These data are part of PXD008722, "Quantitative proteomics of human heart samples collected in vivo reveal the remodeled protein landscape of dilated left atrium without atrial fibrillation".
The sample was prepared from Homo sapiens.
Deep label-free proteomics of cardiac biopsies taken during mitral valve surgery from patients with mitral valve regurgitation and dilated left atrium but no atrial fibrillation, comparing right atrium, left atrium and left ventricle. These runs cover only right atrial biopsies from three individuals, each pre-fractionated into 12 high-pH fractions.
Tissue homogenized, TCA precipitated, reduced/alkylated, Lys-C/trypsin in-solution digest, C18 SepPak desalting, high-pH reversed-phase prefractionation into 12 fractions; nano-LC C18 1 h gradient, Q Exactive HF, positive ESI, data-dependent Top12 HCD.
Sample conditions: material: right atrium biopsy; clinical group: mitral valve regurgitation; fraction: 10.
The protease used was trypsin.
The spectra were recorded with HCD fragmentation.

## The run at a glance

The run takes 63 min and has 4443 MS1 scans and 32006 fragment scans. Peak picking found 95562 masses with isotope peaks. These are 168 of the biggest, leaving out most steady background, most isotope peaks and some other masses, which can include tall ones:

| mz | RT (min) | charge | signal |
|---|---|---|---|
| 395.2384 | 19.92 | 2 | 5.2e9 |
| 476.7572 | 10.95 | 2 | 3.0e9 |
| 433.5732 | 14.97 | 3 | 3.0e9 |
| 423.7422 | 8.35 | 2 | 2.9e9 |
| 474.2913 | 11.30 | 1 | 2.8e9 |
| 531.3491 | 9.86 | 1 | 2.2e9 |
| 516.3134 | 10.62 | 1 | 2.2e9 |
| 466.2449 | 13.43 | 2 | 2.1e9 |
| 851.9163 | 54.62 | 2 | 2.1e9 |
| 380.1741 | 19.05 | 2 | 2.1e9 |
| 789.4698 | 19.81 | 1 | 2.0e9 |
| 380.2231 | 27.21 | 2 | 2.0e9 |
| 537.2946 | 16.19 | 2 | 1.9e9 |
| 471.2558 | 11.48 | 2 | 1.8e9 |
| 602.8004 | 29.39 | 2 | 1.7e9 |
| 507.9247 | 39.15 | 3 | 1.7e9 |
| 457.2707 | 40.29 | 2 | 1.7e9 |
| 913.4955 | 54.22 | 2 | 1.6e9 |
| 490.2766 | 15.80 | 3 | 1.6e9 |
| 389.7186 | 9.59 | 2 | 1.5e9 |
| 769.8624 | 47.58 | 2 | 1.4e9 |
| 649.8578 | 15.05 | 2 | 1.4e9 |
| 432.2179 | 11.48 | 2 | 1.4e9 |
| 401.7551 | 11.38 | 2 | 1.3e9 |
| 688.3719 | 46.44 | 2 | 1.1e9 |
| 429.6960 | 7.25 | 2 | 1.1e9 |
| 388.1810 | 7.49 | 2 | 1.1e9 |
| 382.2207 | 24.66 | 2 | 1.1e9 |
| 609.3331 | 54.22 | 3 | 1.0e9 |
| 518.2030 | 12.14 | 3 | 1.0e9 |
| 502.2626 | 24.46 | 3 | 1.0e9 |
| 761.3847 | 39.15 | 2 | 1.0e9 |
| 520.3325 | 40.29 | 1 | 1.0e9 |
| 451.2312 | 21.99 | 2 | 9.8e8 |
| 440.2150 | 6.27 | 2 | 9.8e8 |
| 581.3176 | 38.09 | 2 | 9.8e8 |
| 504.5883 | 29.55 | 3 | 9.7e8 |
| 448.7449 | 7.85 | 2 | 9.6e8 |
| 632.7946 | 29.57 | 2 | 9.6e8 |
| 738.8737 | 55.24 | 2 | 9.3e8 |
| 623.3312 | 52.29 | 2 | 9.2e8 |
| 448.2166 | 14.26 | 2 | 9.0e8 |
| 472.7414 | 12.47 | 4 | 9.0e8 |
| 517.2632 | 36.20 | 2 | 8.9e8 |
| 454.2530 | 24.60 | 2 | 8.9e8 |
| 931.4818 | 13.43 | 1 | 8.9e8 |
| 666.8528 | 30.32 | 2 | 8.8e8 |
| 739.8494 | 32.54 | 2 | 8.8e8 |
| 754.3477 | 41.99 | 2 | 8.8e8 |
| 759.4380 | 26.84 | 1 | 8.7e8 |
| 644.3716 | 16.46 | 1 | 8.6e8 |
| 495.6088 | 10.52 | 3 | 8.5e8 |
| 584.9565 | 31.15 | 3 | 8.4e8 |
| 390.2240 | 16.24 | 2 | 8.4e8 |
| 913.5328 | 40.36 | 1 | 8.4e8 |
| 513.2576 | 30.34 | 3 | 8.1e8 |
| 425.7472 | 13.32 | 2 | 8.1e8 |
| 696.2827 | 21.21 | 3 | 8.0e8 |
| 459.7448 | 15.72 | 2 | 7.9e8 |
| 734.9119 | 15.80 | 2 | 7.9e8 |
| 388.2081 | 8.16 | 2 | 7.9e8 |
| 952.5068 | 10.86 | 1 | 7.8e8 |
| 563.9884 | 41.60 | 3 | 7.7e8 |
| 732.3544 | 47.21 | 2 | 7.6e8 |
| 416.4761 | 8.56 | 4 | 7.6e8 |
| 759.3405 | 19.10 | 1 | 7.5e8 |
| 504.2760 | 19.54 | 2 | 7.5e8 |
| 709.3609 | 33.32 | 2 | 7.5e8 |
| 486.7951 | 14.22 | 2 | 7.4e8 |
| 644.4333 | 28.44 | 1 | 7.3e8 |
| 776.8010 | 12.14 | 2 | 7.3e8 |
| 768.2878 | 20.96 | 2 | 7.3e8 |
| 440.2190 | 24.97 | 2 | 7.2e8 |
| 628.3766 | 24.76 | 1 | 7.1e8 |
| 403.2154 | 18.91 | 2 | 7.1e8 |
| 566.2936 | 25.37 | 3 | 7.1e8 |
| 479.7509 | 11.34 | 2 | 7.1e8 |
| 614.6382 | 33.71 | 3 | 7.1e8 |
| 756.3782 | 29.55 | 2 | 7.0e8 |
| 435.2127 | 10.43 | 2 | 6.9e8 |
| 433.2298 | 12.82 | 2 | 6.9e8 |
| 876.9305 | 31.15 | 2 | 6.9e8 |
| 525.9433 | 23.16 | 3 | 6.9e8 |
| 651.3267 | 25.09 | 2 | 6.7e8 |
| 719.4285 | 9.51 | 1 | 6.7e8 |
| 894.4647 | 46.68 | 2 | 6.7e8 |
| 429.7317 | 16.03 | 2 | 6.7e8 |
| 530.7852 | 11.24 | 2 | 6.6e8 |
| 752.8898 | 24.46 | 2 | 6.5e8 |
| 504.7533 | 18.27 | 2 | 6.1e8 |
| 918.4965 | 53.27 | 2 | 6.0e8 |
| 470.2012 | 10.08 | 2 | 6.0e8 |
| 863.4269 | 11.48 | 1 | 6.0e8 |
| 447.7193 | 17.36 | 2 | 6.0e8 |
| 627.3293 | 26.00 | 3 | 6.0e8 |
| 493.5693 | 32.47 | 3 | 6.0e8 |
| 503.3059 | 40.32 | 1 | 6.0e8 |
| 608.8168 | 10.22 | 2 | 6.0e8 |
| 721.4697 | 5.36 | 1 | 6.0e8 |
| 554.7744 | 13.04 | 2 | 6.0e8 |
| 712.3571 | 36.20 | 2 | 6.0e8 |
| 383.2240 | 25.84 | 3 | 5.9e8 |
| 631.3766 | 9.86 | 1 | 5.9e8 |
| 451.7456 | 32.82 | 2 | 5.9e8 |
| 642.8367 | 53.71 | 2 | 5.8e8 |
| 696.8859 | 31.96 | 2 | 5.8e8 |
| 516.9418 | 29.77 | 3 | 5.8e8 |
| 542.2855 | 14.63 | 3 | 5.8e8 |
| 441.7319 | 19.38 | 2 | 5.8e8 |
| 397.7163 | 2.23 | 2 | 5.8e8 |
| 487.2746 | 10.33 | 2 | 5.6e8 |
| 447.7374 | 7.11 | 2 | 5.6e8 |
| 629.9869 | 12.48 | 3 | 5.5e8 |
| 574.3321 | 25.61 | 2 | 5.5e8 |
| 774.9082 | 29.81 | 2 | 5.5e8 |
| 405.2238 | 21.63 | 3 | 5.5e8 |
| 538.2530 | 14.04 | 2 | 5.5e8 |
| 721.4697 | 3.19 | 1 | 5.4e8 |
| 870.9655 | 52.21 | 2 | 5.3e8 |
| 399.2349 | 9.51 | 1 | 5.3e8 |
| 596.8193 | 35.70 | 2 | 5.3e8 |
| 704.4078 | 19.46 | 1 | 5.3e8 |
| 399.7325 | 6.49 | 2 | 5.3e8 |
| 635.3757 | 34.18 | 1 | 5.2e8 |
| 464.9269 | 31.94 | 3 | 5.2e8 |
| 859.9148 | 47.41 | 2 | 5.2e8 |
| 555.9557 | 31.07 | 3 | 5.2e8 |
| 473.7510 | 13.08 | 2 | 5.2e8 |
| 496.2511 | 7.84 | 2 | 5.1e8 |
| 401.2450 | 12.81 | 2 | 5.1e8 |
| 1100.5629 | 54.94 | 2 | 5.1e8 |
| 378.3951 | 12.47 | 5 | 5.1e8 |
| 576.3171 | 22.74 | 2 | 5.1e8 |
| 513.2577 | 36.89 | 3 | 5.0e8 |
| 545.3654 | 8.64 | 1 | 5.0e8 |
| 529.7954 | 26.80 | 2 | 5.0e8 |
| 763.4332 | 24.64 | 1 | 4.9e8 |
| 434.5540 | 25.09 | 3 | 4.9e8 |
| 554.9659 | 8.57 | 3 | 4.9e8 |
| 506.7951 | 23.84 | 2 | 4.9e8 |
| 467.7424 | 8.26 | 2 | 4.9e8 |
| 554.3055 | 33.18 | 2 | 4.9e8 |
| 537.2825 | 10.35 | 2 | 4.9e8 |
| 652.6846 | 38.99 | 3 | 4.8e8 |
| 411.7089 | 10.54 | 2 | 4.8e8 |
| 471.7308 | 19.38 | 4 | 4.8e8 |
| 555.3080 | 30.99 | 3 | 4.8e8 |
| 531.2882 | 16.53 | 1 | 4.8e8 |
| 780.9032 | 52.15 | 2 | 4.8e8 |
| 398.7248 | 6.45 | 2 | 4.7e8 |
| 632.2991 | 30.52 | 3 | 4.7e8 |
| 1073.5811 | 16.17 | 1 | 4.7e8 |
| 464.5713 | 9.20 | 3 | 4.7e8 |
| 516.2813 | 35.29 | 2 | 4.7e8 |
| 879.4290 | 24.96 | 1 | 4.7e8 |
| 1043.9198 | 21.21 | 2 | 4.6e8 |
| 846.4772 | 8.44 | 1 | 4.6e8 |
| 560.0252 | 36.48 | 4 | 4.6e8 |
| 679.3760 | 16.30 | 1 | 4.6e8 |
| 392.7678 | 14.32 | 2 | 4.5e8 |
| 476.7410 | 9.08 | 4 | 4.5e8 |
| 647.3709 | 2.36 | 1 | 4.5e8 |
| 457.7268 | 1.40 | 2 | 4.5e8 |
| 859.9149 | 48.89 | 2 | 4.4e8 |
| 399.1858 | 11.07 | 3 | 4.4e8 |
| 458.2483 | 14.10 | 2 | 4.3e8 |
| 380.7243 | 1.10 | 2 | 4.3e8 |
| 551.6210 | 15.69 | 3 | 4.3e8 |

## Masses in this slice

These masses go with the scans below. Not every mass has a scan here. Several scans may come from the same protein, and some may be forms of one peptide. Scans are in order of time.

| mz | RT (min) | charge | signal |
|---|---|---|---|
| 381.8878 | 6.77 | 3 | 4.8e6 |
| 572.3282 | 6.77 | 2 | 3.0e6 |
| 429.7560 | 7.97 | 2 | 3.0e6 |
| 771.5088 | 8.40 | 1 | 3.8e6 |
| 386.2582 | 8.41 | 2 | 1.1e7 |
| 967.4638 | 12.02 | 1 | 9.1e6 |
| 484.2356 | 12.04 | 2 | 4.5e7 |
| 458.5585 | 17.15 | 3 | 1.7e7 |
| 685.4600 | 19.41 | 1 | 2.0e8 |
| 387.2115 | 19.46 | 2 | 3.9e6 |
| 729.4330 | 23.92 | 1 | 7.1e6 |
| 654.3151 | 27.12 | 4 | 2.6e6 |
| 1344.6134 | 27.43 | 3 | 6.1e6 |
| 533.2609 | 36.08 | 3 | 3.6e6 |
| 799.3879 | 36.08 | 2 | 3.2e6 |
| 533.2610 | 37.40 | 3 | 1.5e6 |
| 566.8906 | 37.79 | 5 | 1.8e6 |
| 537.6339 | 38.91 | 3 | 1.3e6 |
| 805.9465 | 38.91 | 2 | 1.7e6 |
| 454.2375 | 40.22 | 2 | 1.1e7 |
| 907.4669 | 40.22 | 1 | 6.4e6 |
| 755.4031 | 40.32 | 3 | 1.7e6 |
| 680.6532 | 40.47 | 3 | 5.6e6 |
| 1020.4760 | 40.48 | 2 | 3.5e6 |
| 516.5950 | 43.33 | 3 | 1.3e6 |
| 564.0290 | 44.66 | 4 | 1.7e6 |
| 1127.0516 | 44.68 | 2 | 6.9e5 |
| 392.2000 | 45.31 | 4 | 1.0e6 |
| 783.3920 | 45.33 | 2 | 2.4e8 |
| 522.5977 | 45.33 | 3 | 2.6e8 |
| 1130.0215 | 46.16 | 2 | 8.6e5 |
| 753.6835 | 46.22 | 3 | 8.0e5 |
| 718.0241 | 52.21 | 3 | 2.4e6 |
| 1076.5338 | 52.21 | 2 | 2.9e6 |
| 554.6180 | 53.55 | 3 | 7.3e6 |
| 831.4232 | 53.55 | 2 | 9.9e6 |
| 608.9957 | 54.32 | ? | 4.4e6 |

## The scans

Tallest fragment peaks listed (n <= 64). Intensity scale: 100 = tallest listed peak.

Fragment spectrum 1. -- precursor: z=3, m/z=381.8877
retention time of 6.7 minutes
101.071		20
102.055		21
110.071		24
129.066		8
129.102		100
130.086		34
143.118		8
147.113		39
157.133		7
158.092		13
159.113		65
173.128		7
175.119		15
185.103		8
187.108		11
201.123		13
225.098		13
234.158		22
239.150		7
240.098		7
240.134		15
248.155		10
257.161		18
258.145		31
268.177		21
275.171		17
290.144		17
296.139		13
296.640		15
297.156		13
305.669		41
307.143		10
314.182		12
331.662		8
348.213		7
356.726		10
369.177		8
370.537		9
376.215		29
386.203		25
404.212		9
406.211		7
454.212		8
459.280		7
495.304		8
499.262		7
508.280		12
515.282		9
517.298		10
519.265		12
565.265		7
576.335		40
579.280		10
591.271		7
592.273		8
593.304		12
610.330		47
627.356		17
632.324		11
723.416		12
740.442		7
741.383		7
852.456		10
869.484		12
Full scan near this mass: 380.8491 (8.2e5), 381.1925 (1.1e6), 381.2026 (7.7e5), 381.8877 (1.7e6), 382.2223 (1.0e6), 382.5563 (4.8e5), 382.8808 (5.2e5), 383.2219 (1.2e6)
Fragment assignments:
147.113  y1 +K
275.171  y2 +Q
404.212  y3 +E
517.298  y4 +L
632.324  y5 +D
508.280  y8^2 +RVQ
627.356  b5
314.182  b5^2
740.442  b6 +L
869.484  b7 +E
129.102  y1-H2O
130.086  y1-NH3
257.161  y2-H2O
258.145  y2-NH3
386.203  y3-H2O
268.177  b2-NH3
495.304  b4-NH3
248.155  b4-NH3^2
610.330  b5-NH3
305.669  b5-NH3^2
723.416  b6-NH3
852.456  b7-NH3
376.215  precursor-NH3^3
499.262  int(RVQD)
101.071  Q immonium
102.055  E immonium
Best hit: KRVQDLEQK
Match confidence: 99%
From: Signal transducer and activator of transcription 3 (STAT3, P40763)

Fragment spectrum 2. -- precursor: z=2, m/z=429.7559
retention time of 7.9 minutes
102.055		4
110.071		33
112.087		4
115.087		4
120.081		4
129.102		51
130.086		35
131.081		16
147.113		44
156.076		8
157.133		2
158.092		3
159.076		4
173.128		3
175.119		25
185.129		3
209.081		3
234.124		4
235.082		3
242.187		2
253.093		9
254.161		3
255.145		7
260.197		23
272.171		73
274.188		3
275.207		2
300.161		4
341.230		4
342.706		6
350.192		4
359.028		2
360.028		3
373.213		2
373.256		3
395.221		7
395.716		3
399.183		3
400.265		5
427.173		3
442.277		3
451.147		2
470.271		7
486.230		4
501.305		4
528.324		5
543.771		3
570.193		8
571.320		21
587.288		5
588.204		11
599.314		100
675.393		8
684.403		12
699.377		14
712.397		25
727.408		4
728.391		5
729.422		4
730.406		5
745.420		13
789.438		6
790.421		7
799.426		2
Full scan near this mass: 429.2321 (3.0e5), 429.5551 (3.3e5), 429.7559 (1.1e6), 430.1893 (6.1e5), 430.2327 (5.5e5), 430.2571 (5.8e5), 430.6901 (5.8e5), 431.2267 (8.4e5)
Fragment assignments:
147.113  y1 +K
260.197  y2 +I
745.420  y6
373.213  y6^2
185.129  b2 +IA
341.230  b3 +R
470.271  b4 +E
599.314  b5 +E
300.161  b5^2
712.397  b6 +I
129.102  y1-H2O
130.086  y1-NH3
242.187  y2-H2O
727.408  y6-H2O
728.391  y6-NH3
157.133  a2
442.277  a4
571.320  a5
684.403  a6
486.230  int(AREE)
102.055  E immonium
112.087  R-NH3 immonium
Best hit: IAREEIK
Match confidence: 85%

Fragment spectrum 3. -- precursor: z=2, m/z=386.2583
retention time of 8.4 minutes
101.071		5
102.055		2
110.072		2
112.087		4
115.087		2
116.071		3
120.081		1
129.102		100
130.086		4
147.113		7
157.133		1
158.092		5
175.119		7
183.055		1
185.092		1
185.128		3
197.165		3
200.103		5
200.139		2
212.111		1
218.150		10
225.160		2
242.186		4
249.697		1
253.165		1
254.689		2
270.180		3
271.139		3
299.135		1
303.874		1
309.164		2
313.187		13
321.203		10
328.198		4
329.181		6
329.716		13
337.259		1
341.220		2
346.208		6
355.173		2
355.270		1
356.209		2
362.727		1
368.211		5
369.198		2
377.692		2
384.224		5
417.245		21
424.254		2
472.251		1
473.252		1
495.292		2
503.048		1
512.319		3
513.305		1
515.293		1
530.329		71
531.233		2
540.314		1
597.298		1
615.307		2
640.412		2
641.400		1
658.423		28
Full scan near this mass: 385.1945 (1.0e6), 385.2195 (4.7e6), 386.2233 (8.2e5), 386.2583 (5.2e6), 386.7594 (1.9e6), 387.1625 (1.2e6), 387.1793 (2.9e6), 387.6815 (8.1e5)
Fragment assignments:
147.113  y1 +K
218.150  y2 +A
346.208  y3 +Q
417.245  y4 +A
530.329  y5 +L
658.423  y6 +K
329.716  y6^2
242.186  b2 +IK
355.270  b3 +L
129.102  y1-H2O
130.086  y1-NH3
200.139  y2-H2O
328.198  y3-H2O
329.181  y3-NH3
513.305  y5-NH3
641.400  y6-NH3
321.203  y6-NH3^2
225.160  b2-NH3
337.259  b3-H2O
157.133  int(LA-CO)
185.128  int(LA)
200.103  int(AQ)
271.139  int(AQA)
313.187  int(LAQ)
384.224  int(LAQA)
101.071  Q immonium
Best hit: IKLAQAK
Match confidence: 99%
From: Isocitrate dehydrogenase [NADP] cytoplasmic (IDH1, O75874)

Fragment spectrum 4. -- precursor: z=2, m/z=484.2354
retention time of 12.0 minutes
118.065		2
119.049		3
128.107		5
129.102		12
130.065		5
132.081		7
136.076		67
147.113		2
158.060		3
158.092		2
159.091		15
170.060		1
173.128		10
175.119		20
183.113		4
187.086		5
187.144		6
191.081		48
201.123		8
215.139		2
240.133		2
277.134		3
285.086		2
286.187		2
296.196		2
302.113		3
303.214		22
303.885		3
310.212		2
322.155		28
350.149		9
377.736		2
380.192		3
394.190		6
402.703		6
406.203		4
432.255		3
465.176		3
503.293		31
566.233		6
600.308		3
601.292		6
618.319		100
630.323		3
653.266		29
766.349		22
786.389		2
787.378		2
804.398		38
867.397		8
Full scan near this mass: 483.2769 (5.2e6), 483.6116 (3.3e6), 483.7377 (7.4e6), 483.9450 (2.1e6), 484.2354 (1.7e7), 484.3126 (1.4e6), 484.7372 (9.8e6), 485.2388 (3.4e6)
Fragment assignments:
175.119  y1 +R
303.214  y2 +K
432.255  y3 +E
503.293  y4 +A
618.319  y5 +D
804.398  y6 +W
402.703  y6^2
350.149  b2 +YW
465.176  b3 +D
158.092  y1-NH3
286.187  y2-NH3
600.308  y5-H2O
601.292  y5-NH3
786.389  y6-H2O
787.378  y6-NH3
394.190  y6-NH3^2
322.155  a2
302.113  int(WD)
136.076  Y immonium
159.091  W immonium
Best hit: YWDAEKR
Match confidence: 99%
From: Aspartate aminotransferase, cytoplasmic (GOT1, P17174)

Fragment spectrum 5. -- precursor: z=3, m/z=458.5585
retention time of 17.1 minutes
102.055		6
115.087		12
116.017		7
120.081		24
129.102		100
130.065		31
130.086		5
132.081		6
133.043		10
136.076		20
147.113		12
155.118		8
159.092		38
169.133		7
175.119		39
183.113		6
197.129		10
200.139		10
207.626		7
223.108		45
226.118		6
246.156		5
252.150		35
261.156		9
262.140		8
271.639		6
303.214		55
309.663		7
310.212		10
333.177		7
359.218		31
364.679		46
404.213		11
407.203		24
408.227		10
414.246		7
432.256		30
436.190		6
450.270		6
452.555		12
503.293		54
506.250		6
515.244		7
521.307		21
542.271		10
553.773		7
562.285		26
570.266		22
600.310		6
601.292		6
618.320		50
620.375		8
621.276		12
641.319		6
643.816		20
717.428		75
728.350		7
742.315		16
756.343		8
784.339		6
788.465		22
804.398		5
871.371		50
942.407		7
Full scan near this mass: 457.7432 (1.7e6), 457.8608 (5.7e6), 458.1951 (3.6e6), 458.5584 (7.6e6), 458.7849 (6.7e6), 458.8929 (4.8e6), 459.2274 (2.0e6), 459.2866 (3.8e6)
Against scan 4, the neutral mass is about 406.20 Da heavier. Shared peaks include scan 4's y1, y2, y3, y4, y5 and y6. Shifted by that mass: that scan's b2 to 756.343 (b5 here), b3 to 871.371 (b6 here).
Fragment assignments:
175.119  y1 +R
303.214  y2 +K
432.256  y3 +E
503.293  y4 +A
252.150  y4^2
618.320  y5 +D
309.663  y5^2
804.398  y6 +W
562.285  y8^2 +RY
643.816  y9^2 +Y
407.203  b3 +SYR
570.266  b4 +Y
756.343  b5 +W
871.371  b6 +D
436.190  b6^2
942.407  b7 +A
414.246  y3-H2O
207.626  y3-H2O^2
600.310  y5-H2O
601.292  y5-NH3
553.773  y8-NH3^2
223.108  a2
542.271  a4
728.350  a5
452.555  precursor-H2O^3
506.250  int(RYW)
621.276  int(RYWD)
102.055  E immonium
136.076  Y immonium
159.092  W immonium
Best hit: SYRYWDAEKR
Match confidence: 99%
From: Aspartate aminotransferase, cytoplasmic (GOT1, P17174)
Looks chimeric with: KAPVLFNK/2 at m/z 458.78, with y1 147.113, b2 200.139, y2 261.156, y4 521.307, y5 620.375, y6 717.428, y7 788.465

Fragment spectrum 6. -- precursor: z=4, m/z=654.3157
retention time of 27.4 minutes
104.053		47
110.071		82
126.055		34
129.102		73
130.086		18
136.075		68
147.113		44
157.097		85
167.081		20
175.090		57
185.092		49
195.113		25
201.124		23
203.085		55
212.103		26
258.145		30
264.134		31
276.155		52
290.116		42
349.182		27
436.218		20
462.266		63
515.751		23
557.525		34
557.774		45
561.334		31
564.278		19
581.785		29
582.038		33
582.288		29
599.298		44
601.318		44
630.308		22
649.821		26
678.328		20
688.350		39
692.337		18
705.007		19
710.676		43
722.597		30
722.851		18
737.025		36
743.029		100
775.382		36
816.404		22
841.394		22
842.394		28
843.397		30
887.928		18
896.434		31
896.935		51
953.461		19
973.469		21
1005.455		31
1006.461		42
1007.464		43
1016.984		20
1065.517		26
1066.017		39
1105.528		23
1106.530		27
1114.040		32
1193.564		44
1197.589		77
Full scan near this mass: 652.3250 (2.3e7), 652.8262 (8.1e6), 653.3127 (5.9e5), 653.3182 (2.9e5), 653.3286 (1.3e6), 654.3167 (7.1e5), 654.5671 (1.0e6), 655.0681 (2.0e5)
Fragment assignments: none made
Best hit: no confident match

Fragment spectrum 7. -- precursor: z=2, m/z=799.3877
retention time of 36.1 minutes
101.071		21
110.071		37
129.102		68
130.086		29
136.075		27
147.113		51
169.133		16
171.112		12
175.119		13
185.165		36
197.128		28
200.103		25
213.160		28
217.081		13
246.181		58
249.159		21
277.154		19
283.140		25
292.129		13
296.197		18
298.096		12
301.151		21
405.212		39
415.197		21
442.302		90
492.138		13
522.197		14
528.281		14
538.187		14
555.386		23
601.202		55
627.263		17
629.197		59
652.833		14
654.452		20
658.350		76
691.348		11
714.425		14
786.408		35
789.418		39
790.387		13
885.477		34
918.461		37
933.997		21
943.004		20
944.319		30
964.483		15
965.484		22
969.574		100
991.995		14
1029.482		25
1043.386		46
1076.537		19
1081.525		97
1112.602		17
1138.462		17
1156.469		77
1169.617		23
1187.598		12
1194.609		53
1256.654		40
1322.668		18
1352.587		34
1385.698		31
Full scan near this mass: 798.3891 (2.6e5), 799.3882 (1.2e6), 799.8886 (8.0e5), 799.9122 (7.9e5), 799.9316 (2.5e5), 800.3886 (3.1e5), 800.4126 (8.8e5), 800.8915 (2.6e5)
Fragment assignments:
147.113  y1 +K
246.181  y2 +V
442.302  y4 +PV
555.386  y5 +L
654.452  y6 +V
969.574  y8 +PW[+31.9898]
691.348  y11^2 +DC[+57.0215]H
217.081  b2 +TD
492.138  b4 +DC[+57.0215]
629.197  b5 +H
944.319  b7 +PW[+31.9898]
1043.386  b8 +V
522.197  b8^2
1156.469  b9 +L
627.263  b10^2 +P
1352.587  b11 +V
129.102  y1-H2O
130.086  y1-NH3
1138.462  b9-H2O
601.202  a5
790.387  precursor-H2O^2
296.197  int(PVV)
415.197  int(PW[+31.9898]V)
528.281  int(PW[+31.9898]VL)
110.071  H immonium
Best hit: TDDC[+57.0215]HPW[+31.9898]VLPVVK
Match confidence: 90%
From: Aspartate aminotransferase, cytoplasmic (GOT1, P17174)

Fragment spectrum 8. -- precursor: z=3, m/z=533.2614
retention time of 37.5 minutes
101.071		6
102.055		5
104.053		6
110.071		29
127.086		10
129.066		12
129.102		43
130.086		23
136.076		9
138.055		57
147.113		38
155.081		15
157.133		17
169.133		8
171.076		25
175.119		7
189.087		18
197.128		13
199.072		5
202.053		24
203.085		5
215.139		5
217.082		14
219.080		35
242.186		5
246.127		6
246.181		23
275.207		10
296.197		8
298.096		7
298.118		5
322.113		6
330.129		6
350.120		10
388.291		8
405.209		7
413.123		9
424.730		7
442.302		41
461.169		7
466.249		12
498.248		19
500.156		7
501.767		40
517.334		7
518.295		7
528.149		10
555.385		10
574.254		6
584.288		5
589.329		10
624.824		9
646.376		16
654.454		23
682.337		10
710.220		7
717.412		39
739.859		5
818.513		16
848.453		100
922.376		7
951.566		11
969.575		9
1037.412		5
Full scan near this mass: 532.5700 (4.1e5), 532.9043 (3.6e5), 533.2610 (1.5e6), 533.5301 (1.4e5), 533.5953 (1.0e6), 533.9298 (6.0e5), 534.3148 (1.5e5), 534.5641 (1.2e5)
The same neutral mass as scan 7, at another charge. Recurring here: that scan's b2, y1, y2, y4, y5, y6 and y8.
Fragment assignments:
147.113  y1 +K
246.181  y2 +V
442.302  y4 +PV
555.385  y5 +L
654.454  y6 +V
969.575  y8 +PW[+31.9898]
217.082  b2 +TD
129.102  y1-H2O
130.086  y1-NH3
739.859  y12-H2O^2
199.072  b2-H2O
189.087  a2
296.197  int(PVV)
413.123  int(DC[+57.0215]H)
528.149  int(DDC[+57.0215]H)
110.071  H immonium
Best hit: TDDC[+57.0215]HPW[+31.9898]VLPVVK
Match confidence: 90%
From: Aspartate aminotransferase, cytoplasmic (GOT1, P17174)

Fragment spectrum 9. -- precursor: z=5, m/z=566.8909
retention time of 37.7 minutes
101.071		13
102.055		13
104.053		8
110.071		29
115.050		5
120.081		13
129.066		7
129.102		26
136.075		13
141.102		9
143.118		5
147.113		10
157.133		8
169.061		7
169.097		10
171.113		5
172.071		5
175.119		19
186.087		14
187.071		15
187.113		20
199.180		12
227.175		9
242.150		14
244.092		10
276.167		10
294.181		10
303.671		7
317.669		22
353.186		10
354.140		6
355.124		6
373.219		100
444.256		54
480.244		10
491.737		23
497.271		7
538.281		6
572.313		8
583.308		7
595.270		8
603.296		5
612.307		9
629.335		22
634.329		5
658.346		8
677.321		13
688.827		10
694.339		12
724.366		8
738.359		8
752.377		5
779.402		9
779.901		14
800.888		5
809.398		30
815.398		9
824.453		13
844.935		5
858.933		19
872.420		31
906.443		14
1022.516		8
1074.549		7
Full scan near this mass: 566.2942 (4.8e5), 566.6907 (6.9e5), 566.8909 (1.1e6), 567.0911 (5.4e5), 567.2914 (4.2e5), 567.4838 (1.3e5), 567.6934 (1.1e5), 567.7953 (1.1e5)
Fragment assignments:
175.119  y1 +R
276.167  y2 +T
373.219  y3 +P
187.113  y3^2
444.256  y4 +A
572.313  y5 +Q
629.335  y6 +G
815.398  y8 +GE
872.420  y9 +G
129.066  b2 +AG
242.150  b3 +I
824.453  b8
658.346  b12^2
752.377  b14^2 +MG
809.398  b15^2 +N
858.933  b16^2 +V
612.307  y6-NH3
491.737  y10-H2O^2
800.888  b15-NH3^2
101.071  a2
115.050  int(GG)
141.102  int(AP-CO)
143.118  int(GI-CO)
169.061  int(GE-H2O)
169.097  int(AP)
171.113  int(GI)
172.071  int(GN)
186.087  int(QG)
187.071  int(GE)
244.092  int(GGE)
583.308  int(PKEEV)
102.055  E immonium
104.053  M immonium
136.075  Y immonium
Best hit: AGIPKEEVKEAYMGNVLQGGEGQAPTR as its M+1 isotope
Match confidence: 99%
From: Acetyl-CoA acetyltransferase, mitochondrial (ACAT1, P24752)

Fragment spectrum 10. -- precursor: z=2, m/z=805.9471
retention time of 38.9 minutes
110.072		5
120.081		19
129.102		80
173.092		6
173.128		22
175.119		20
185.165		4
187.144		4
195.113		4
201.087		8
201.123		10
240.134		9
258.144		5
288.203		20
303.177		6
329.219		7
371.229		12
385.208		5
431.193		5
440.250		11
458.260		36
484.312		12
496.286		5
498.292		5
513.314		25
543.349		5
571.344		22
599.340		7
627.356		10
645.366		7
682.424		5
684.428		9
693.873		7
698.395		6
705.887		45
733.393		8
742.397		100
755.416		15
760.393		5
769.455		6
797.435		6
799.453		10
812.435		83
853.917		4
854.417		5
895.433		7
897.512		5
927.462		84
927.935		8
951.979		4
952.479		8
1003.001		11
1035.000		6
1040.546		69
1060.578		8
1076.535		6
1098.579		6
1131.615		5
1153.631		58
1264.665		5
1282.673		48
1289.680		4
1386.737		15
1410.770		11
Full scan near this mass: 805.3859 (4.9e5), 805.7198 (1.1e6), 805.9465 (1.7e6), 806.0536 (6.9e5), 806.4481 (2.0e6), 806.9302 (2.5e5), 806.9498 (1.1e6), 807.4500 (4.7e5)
Fragment assignments:
175.119  y1 +R
303.177  y2 +Q
513.314  y4 +PL
627.356  y5 +N
698.395  y6 +A
755.416  y7 +G
812.435  y8 +G
927.462  y9 +D
1040.546  y10 +L
1153.631  y11 +L
1282.673  y12 +E
1410.770  y13 +K
705.887  y13^2
201.123  b2 +TV
329.219  b3 +K
458.260  b4 +E
571.344  b5 +L
684.428  b6 +L
799.453  b7 +D
1098.579  b11
496.286  y4-NH3
1264.665  y12-H2O
440.250  b4-H2O
173.128  a2
543.349  a5
797.435  precursor-NH3^2
240.134  int(KE-H2O)
258.144  int(KE)
371.229  int(KEL)
484.312  int(KELL)
Best hit: TVKELLDGGANPLQR
Match confidence: 99%
From: Isoform 2 of Mitochondrial disaggregase (CLPB, Q9H078-2) (or a close relative)

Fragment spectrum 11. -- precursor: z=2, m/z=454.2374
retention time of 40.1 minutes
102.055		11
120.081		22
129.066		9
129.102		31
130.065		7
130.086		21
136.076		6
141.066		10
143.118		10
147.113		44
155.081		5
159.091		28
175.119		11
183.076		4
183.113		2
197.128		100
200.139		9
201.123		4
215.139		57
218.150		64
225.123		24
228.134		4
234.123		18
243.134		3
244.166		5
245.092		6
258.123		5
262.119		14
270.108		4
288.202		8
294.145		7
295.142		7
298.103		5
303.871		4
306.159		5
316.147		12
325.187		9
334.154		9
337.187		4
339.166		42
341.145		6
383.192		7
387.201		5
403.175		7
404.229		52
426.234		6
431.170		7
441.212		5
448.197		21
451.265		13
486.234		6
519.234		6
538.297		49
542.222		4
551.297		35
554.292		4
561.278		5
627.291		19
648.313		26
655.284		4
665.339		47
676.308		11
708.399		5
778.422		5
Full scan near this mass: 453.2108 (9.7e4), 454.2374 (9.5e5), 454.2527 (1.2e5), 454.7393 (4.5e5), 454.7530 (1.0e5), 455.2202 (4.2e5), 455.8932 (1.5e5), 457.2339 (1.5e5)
Fragment assignments:
147.113  y1 +K
218.150  y2 +A
404.229  y3 +W
551.297  y4 +F
665.339  y5 +N
778.422  y6 +L
243.134  b2 +EL
129.102  y1-H2O
130.086  y1-NH3
200.139  y2-H2O
201.123  y2-NH3
387.201  y3-NH3
648.313  y5-NH3
225.123  b2-H2O
339.166  b3-H2O
486.234  b4-H2O
102.055  a1
215.139  a2
228.134  int(LN)
234.123  int(NF-CO)
258.123  int(WA)
262.119  int(NF)
306.159  int(FW-CO)
334.154  int(FW)
448.197  int(NFW)
519.234  int(NFWA)
561.278  int(LNFW)
120.081  F immonium
159.091  W immonium
Best hit: ELNFWAK
Match confidence: 99%
From: Isoform 2 of Mitochondrial disaggregase (CLPB, Q9H078-2) (or a close relative)

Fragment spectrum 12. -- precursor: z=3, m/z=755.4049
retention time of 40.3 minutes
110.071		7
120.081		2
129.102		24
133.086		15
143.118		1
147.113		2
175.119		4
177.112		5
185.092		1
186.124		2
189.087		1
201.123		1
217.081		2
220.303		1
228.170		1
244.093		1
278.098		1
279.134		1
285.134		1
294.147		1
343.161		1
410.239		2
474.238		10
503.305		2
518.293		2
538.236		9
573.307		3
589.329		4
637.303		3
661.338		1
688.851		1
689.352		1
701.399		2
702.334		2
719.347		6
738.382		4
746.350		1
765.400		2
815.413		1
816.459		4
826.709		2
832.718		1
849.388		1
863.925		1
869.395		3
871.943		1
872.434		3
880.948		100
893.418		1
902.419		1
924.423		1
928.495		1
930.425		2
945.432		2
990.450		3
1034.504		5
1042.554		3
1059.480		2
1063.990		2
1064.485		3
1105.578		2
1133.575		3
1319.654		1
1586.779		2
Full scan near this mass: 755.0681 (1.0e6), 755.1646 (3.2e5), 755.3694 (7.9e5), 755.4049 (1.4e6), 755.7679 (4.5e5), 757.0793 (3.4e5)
Fragment assignments: none made
Best hit: unidentified

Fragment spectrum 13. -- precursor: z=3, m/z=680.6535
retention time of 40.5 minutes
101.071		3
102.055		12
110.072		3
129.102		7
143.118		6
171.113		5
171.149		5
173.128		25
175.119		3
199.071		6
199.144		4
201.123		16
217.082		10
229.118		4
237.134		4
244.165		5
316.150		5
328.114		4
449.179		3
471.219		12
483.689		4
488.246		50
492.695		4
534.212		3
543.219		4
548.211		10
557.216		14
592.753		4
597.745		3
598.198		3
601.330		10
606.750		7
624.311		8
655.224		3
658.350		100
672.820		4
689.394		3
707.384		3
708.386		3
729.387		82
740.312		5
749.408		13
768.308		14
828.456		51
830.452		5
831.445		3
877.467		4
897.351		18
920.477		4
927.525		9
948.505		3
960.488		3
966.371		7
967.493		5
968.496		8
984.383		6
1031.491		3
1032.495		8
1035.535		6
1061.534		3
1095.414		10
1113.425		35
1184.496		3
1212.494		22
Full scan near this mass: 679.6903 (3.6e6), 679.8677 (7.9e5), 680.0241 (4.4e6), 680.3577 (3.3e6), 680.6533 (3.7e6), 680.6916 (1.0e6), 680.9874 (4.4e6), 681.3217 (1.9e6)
Fragment assignments:
488.246  y4
601.330  y5 +I
658.350  y6 +G
729.387  y7 +A
828.456  y8 +V
927.525  y9 +V
598.198  b5
655.224  b6 +G
328.114  b6^2
768.308  b7 +I
897.351  b8 +E
449.179  b8^2
984.383  b9 +S
492.695  b9^2
1113.425  b10 +E
557.216  b10^2
1212.494  b11 +V
606.750  b11^2
217.082  y2-H2O
471.219  y4-NH3
966.371  b9-H2O
483.689  b9-H2O^2
1095.414  b10-H2O
548.211  b10-H2O^2
597.745  b11-H2O^2
740.312  a7
1184.496  a11
143.118  int(GI-CO)
171.113  int(GI)
171.149  int(VV-CO)
199.144  int(VV)
201.123  int(EV-CO)
229.118  int(EV)
316.150  int(SEV)
101.071  Q immonium
102.055  E immonium
110.072  H immonium
Best hit: GQDHC[+57.0215]GIESEVVAGIPRTD
Match confidence: 99%
From: Cathepsin B (CTSB, P07858)

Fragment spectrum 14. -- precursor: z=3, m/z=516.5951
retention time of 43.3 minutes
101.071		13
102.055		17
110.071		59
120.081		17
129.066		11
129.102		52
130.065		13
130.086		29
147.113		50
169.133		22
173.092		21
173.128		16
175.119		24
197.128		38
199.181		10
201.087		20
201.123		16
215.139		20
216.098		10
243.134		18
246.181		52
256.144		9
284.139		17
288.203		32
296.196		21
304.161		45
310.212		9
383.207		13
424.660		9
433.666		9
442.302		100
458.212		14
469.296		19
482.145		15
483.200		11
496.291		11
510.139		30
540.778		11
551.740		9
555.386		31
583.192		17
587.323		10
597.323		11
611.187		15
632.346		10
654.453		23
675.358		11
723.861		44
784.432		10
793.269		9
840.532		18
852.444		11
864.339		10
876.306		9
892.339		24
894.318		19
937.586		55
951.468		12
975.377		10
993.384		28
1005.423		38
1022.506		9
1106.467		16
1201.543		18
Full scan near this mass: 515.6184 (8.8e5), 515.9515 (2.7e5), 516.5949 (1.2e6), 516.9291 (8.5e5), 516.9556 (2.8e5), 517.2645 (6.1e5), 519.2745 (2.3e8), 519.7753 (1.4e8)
Compared with scan 7, this peptide measures about 50.00 Da lighter. Shared peaks include that scan's y1, y2, y4, y5 and y6. Moved by the same mass: that scan's b7 to 894.318, b8 to 993.384, b9 to 1106.467.
Fragment assignments:
147.113  y1 +K
246.181  y2 +V
173.128  y3^2 +V
442.302  y4 +P
555.386  y5 +L
654.453  y6 +V
840.532  y7 +W
937.586  y8 +P
469.296  y8^2
675.358  y11^2 +DC[+57.0215]H
723.861  y12^2 +D[-18.0106]
611.187  b5
894.318  b7 +PW
993.384  b8 +V
1106.467  b9 +L
129.102  y1-H2O
130.086  y1-NH3
876.306  b7-H2O
975.377  b8-H2O
583.192  a5
169.133  int(PV-CO)
197.128  int(PV)
256.144  int(PW-CO)
284.139  int(PW)
296.196  int(PVV)
310.212  int(VLP)
383.207  int(PWV)
496.291  int(PWVL)
510.139  int(D[-18.0106]DC[+57.0215]H)
110.071  H immonium
Best hit: TD[-18.0106]DC[+57.0215]HPWVLPVVK
Match confidence: 80%
Runners-up: TDD[-18.0106]C[+57.0215]HPWVLPVVK, probability 10%
From: Aspartate aminotransferase, cytoplasmic (GOT1, P17174)

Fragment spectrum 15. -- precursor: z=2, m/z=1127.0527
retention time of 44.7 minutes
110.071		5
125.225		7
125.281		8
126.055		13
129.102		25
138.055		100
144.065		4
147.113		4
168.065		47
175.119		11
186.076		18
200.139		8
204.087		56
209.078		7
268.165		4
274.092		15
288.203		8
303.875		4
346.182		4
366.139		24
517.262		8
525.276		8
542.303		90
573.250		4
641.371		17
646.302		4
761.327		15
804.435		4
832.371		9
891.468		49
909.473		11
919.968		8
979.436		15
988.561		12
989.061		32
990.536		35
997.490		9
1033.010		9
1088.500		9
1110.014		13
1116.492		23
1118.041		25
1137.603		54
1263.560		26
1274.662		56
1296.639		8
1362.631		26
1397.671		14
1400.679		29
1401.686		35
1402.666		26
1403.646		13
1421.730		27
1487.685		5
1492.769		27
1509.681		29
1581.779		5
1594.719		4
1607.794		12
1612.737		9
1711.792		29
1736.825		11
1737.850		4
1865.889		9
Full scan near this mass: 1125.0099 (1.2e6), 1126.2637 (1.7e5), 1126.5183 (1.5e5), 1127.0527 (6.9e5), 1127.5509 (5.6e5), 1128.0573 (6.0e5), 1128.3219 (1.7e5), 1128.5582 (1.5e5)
Fragment assignments:
175.119  y1 +R
346.182  y3 +NG
542.303  y5 +PV
641.371  y6 +V
804.435  y7 +Y
891.468  y8 +S
990.536  y9 +V
1137.603  y10 +F
1274.662  y11 +H
1421.730  y12 +F
1492.769  y13 +A
1607.794  y14 +D
1736.825  y15 +E
1865.889  y16 +E
997.490  y17^2 +K
1033.010  y18^2 +A
517.262  b5
646.302  b6 +E
761.327  b7 +D
832.371  b8 +A
979.436  b9 +F
1116.492  b10 +H
1263.560  b11 +F
1362.631  b12 +V
1612.737  b14 +SY
1711.792  b15 +V
525.276  y5-NH3
1594.719  b14-H2O
1088.500  a10
1118.041  precursor-H2O^2
200.139  int(AK)
110.071  H immonium
Best hit: TSAKEEDAFHFVSYVPVNGR
Match confidence: 99%
From: Ubiquitin carboxyl-terminal hydrolase isozyme L5 (UCHL5, Q9Y5K5)

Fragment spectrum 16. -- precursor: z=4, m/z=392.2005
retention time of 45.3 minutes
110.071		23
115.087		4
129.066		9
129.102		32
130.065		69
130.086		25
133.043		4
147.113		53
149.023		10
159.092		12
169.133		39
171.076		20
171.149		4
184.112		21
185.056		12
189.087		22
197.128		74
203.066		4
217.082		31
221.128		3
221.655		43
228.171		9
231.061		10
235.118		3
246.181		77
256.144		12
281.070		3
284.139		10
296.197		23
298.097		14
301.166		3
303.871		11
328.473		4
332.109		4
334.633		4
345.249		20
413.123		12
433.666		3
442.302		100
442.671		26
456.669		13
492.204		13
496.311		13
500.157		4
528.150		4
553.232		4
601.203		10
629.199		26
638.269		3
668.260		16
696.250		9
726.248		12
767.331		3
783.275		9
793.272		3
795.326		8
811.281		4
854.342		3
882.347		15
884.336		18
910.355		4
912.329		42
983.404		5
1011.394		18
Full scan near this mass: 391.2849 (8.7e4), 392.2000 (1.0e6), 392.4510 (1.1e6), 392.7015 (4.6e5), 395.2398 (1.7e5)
Compared with scan 7, the neutral mass is about 31.99 Da lighter. Shared peaks include that scan's b2, b5, y1, y2 and y4. Moved by the same mass: scan 7's b7 to 912.329, b8 to 1011.394.
Fragment assignments:
147.113  y1 +K
246.181  y2 +V
345.249  y3 +V
442.302  y4 +P
221.655  y4^2
217.082  b2 +TD
332.109  b3 +D
629.199  b5 +C[+57.0215]H
726.248  b6 +P
912.329  b7 +W
456.669  b7^2
1011.394  b8 +V
129.102  y1-H2O
130.086  y1-NH3
228.171  y2-H2O
189.087  a2
601.203  a5
884.336  a7
983.404  a8
169.133  int(PV-CO)
197.128  int(PV)
203.066  int(DD-CO)
231.061  int(DD)
235.118  int(HP)
256.144  int(PW-CO)
284.139  int(PW)
296.197  int(PVV)
298.097  int(C[+57.0215]H)
413.123  int(DC[+57.0215]H)
528.150  int(DDC[+57.0215]H)
110.071  H immonium
133.043  C(cam) immonium
159.092  W immonium
Best hit: TDDC[+57.0215]HPWVLPVVK
Match confidence: 99%
From: Aspartate aminotransferase, cytoplasmic (GOT1, P17174)

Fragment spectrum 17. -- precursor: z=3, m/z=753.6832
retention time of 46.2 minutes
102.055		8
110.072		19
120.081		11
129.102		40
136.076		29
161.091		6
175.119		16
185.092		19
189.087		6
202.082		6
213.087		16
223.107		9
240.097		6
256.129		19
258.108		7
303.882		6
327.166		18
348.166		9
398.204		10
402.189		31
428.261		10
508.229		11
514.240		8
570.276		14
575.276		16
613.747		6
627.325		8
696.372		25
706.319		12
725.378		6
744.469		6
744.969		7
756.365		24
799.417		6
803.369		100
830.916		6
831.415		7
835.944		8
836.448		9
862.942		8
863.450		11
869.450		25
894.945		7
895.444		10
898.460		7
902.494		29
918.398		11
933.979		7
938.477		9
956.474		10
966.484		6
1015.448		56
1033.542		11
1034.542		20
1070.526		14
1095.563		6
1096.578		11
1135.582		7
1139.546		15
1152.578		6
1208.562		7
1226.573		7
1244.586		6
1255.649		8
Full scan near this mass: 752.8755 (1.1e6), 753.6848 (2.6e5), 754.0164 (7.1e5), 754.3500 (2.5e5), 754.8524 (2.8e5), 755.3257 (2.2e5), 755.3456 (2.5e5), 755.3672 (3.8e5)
Fragment assignments:
175.119  y1 +R
575.276  y5
706.319  y6 +M
803.369  y7 +P
402.189  y7^2
918.398  y8 +D
1015.448  y9 +P
508.229  y9^2
514.240  b5
627.325  b6 +I
756.365  b7 +E
869.450  b8 +L
956.474  b9 +S
1070.526  b10 +N
1244.586  b12 +SS
938.477  b9-H2O
1139.546  b11-H2O
570.276  b11-H2O^2
1226.573  b12-H2O
185.092  int(SP)
202.082  int(SN)
213.087  int(PD)
102.055  E immonium
110.072  H immonium
Best hit: [-17.0265]-QAPPHIELSNSSPDPMAEAER
Match confidence: 99%
From: PALM2-AKAP2 fusion protein (PALM2AKAP2, Q9Y2D5)

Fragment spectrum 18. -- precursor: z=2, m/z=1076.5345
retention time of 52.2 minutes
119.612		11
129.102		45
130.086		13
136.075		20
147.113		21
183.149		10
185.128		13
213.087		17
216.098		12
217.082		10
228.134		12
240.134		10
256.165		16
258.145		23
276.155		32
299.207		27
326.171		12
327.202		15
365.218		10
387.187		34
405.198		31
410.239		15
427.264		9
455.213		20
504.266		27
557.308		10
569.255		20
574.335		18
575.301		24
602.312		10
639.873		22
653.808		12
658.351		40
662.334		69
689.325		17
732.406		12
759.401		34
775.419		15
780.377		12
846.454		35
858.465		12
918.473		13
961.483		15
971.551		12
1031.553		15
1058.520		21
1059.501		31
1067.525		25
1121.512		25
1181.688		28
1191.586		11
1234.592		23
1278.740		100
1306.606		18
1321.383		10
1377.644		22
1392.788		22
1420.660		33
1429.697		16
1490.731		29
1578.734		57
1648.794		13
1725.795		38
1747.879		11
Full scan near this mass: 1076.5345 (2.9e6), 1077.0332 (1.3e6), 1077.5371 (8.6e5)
Fragment assignments:
147.113  y1 +K
276.155  y2 +E
405.198  y3 +E
504.266  y4 +V
575.301  y5 +A
662.334  y6 +S
775.419  y7 +I
846.454  y8 +A
961.483  y9 +D
1121.512  y10 +C[+57.0215]
1234.592  y11 +L
1420.660  y13 +GE
1578.734  y15 +GT
1725.795  y16 +F
299.207  b3 +KAV
427.264  b4 +Q
574.335  b5 +F
732.406  b7 +GT
918.473  b9 +GE
1031.553  b10 +L
1191.586  b11 +C[+57.0215]
1306.606  b12 +D
653.808  b12^2
1377.644  b13 +A
689.325  b13^2
1490.731  b14 +I
1648.794  b16 +SA
1747.879  b17 +V
129.102  y1-H2O
130.086  y1-NH3
258.145  y2-H2O
387.187  y3-H2O
410.239  b4-NH3
557.308  b5-NH3
780.377  b15-H2O^2
1067.525  precursor-H2O^2
185.128  int(AI)
216.098  int(GTG)
228.134  int(VQ)
Best hit: KAVQFGTGELC[+57.0215]DAISAVEEK
Match confidence: 99%
From: KIF-binding protein (KIFBP, Q96EK5)

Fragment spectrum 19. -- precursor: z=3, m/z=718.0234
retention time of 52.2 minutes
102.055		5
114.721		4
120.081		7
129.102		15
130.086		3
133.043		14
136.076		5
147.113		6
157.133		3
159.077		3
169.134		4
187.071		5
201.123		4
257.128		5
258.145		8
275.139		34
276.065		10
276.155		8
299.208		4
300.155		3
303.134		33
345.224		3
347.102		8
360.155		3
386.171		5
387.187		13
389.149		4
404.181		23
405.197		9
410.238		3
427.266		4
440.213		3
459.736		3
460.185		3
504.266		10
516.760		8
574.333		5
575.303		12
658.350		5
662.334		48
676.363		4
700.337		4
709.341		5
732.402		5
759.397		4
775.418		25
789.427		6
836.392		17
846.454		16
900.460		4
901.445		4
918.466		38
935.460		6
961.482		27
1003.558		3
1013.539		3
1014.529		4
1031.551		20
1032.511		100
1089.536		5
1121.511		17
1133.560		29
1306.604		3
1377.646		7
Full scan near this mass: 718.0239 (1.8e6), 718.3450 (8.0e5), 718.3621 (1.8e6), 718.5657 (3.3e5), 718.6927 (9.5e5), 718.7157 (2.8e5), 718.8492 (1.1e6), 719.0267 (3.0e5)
Same neutral mass as scan 18, in a different charge state and at about the same time. Recurring here: that scan's y3, y4, y5, y6, y7, y8, y9 and y10.
Fragment assignments:
147.113  y1 +K
276.155  y2 +E
405.197  y3 +E
504.266  y4 +V
575.303  y5 +A
662.334  y6 +S
775.418  y7 +I
846.454  y8 +A
961.482  y9 +D
1121.511  y10 +C[+57.0215]
299.208  b3 +KAV
427.266  b4 +Q
574.333  b5 +F
732.402  b7 +GT
789.427  b8 +G
918.466  b9 +E
459.736  b9^2
1031.551  b10 +L
1306.604  b12 +C[+57.0215]D
1377.646  b13 +A
129.102  y1-H2O
130.086  y1-NH3
258.145  y2-H2O
387.187  y3-H2O
410.238  b4-NH3
900.460  b9-H2O
901.445  b9-NH3
1013.539  b10-H2O
1014.529  b10-NH3
1003.558  a10
159.077  int(GT)
187.071  int(GE)
201.123  int(IS)
276.065  int(C[+57.0215]D)
300.155  int(GEL)
347.102  int(C[+57.0215]DA)
389.149  int(LC[+57.0215]D)
460.185  int(GELC[+57.0215])
102.055  E immonium
120.081  F immonium
133.043  C(cam) immonium
Best hit: KAVQFGTGELC[+57.0215]DAISAVEEK
Match confidence: 99%
From: KIF-binding protein (KIFBP, Q96EK5)

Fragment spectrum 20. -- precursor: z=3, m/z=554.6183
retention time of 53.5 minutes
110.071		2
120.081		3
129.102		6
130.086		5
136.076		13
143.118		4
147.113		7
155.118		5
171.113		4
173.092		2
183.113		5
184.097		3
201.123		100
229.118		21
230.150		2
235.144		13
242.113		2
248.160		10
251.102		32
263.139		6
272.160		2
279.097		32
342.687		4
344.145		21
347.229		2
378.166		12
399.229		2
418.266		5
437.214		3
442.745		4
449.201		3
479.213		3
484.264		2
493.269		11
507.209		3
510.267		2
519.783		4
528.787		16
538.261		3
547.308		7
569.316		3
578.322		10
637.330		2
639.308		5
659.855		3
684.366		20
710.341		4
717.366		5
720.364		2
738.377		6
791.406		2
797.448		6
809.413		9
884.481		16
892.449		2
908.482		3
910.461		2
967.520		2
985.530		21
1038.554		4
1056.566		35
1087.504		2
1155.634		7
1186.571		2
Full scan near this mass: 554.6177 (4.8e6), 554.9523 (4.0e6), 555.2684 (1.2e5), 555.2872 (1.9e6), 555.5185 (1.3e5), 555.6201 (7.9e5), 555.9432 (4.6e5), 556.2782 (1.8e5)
Fragment assignments:
147.113  y1 +K
248.160  y2 +T
347.229  y3 +V
418.266  y4 +A
547.308  y5 +E
684.366  y6 +H
342.687  y6^2
797.448  y7 +I
399.229  y7^2
884.481  y8 +S
442.745  y8^2
985.530  y9 +T
493.269  y9^2
1056.566  y10 +A
528.787  y10^2
1155.634  y11 +V
578.322  y11^2
659.855  y12^2 +Y
717.366  y13^2 +D
229.118  b2 +N[+0.9840]L
344.145  b3 +D
507.209  b4 +Y
129.102  y1-H2O
130.086  y1-NH3
230.150  y2-H2O
967.520  y9-H2O
484.264  y9-H2O^2
1038.554  y10-H2O
519.783  y10-H2O^2
569.316  y11-H2O^2
201.123  a2
479.213  a4
143.118  int(VA-CO)
171.113  int(VA)
173.092  int(AT)
235.144  int(YV-CO)
251.102  int(DY-CO)
263.139  int(YV)
272.160  int(VAT)
279.097  int(DY)
378.166  int(DYV)
437.214  int(HEAV)
449.201  int(DYVA)
110.071  H immonium
136.076  Y immonium
Best hit: N[+0.9840]LDYVATSIHEAVTK
Match confidence: 98%
From: Aspartate aminotransferase, cytoplasmic (GOT1, P17174)

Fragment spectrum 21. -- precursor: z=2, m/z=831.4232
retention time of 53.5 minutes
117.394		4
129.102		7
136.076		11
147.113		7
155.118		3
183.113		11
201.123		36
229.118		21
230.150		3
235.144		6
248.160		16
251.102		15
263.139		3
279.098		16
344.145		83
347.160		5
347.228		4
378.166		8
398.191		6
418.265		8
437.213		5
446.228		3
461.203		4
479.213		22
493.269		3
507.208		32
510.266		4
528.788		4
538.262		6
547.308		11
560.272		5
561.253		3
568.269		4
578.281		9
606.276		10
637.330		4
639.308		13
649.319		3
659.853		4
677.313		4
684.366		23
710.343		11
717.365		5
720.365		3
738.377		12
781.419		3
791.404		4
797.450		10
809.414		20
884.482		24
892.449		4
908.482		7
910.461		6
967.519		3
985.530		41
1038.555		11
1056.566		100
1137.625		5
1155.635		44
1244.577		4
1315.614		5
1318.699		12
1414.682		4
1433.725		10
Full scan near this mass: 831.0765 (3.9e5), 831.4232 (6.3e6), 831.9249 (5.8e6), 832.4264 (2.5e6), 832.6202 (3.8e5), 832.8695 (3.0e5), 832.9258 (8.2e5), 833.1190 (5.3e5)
The same neutral mass as scan 20, in a different charge state and at about the same time. Recurring here: scan 20's y8, y9, y9^2, y10, y10^2, y11, y12^2 and y13^2.
Fragment assignments:
147.113  y1 +K
248.160  y2 +T
347.228  y3 +V
418.265  y4 +A
547.308  y5 +E
684.366  y6 +H
797.450  y7 +I
884.482  y8 +S
985.530  y9 +T
493.269  y9^2
1056.566  y10 +A
528.788  y10^2
1155.635  y11 +V
1318.699  y12 +Y
659.853  y12^2
1433.725  y13 +D
717.365  y13^2
229.118  b2 +N[+0.9840]L
344.145  b3 +D
507.208  b4 +Y
606.276  b5 +V
677.313  b6 +A
1244.577  b11
1315.614  b12 +A
1414.682  b13 +V
129.102  y1-H2O
230.150  y2-H2O
967.519  y9-H2O
1038.555  y10-H2O
1137.625  y11-H2O
201.123  a2
479.213  a4
578.281  a5
649.319  a6
235.144  int(YV-CO)
251.102  int(DY-CO)
263.139  int(YV)
279.098  int(DY)
378.166  int(DYV)
437.213  int(HEAV)
136.076  Y immonium
Best hit: N[+0.9840]LDYVATSIHEAVTK
Match confidence: 98%
From: Aspartate aminotransferase, cytoplasmic (GOT1, P17174)

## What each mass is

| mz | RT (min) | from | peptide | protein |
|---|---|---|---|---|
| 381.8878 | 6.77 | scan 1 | KRVQDLEQK | STAT3 |
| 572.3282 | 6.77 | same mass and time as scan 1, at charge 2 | KRVQDLEQK | STAT3 |
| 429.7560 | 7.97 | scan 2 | IAREEIK | - |
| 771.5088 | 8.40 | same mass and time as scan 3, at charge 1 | IKLAQAK | IDH1 |
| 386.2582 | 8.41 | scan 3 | IKLAQAK | IDH1 |
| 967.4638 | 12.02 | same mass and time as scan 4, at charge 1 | YWDAEKR | GOT1 |
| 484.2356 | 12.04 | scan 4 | YWDAEKR | GOT1 |
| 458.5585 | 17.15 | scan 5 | SYRYWDAEKR | GOT1 |
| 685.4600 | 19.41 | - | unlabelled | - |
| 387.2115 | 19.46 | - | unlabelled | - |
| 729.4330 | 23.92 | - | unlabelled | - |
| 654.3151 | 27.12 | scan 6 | unlabelled | - |
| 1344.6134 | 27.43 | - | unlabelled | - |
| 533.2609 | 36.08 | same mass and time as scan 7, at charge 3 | TDDC[+57.0215]HPW[+31.9898]VLPVVK | GOT1 |
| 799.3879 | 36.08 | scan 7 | TDDC[+57.0215]HPW[+31.9898]VLPVVK | GOT1 |
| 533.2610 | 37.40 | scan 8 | TDDC[+57.0215]HPW[+31.9898]VLPVVK | GOT1 |
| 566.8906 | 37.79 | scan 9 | AGIPKEEVKEAYMGNVLQGGEGQAPTR as its M+1 isotope | ACAT1 |
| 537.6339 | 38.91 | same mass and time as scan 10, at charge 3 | TVKELLDGGANPLQR | CLPB (or a close relative) |
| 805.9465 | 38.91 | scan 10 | TVKELLDGGANPLQR | CLPB (or a close relative) |
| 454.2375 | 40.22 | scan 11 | ELNFWAK | CLPB (or a close relative) |
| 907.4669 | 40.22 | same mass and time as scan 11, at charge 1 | ELNFWAK | CLPB (or a close relative) |
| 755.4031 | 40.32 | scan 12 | unlabelled | - |
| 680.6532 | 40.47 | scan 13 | GQDHC[+57.0215]GIESEVVAGIPRTD | CTSB |
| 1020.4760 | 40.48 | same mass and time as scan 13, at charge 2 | GQDHC[+57.0215]GIESEVVAGIPRTD | CTSB |
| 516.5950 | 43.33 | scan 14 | TD[-18.0106]DC[+57.0215]HPWVLPVVK (site uncertain) | GOT1 |
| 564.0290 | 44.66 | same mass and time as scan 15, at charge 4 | TSAKEEDAFHFVSYVPVNGR | UCHL5 |
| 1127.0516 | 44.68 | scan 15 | TSAKEEDAFHFVSYVPVNGR | UCHL5 |
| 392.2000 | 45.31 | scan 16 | TDDC[+57.0215]HPWVLPVVK | GOT1 |
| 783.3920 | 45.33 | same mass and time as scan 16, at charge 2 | TDDC[+57.0215]HPWVLPVVK | GOT1 |
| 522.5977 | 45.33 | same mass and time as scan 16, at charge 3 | TDDC[+57.0215]HPWVLPVVK | GOT1 |
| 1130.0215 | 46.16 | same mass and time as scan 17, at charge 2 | [-17.0265]-QAPPHIELSNSSPDPMAEAER | PALM2AKAP2 |
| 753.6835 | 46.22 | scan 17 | [-17.0265]-QAPPHIELSNSSPDPMAEAER | PALM2AKAP2 |
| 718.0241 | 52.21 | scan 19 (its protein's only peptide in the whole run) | KAVQFGTGELC[+57.0215]DAISAVEEK | KIFBP (rests on one peptide) |
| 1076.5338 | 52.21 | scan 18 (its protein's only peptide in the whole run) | KAVQFGTGELC[+57.0215]DAISAVEEK | KIFBP (rests on one peptide) |
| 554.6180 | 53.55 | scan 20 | N[+0.9840]LDYVATSIHEAVTK | GOT1 |
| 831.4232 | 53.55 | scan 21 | N[+0.9840]LDYVATSIHEAVTK | GOT1 |
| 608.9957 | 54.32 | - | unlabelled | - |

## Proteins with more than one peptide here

- Scans 4, 5, 7, 8, 14, 16, 20 and 21: 4 peptides of Aspartate aminotransferase, cytoplasmic (GOT1, P17174). These scans cover residues 43-55, 158-167 and 397-411 of its 413 residues.
- Scans 10 and 11: 2 peptides of Isoform 2 of Mitochondrial disaggregase (CLPB, Q9H078-2). These scans cover residues 251-265 and 553-559 of its 677 residues. Each could also come from a close relative.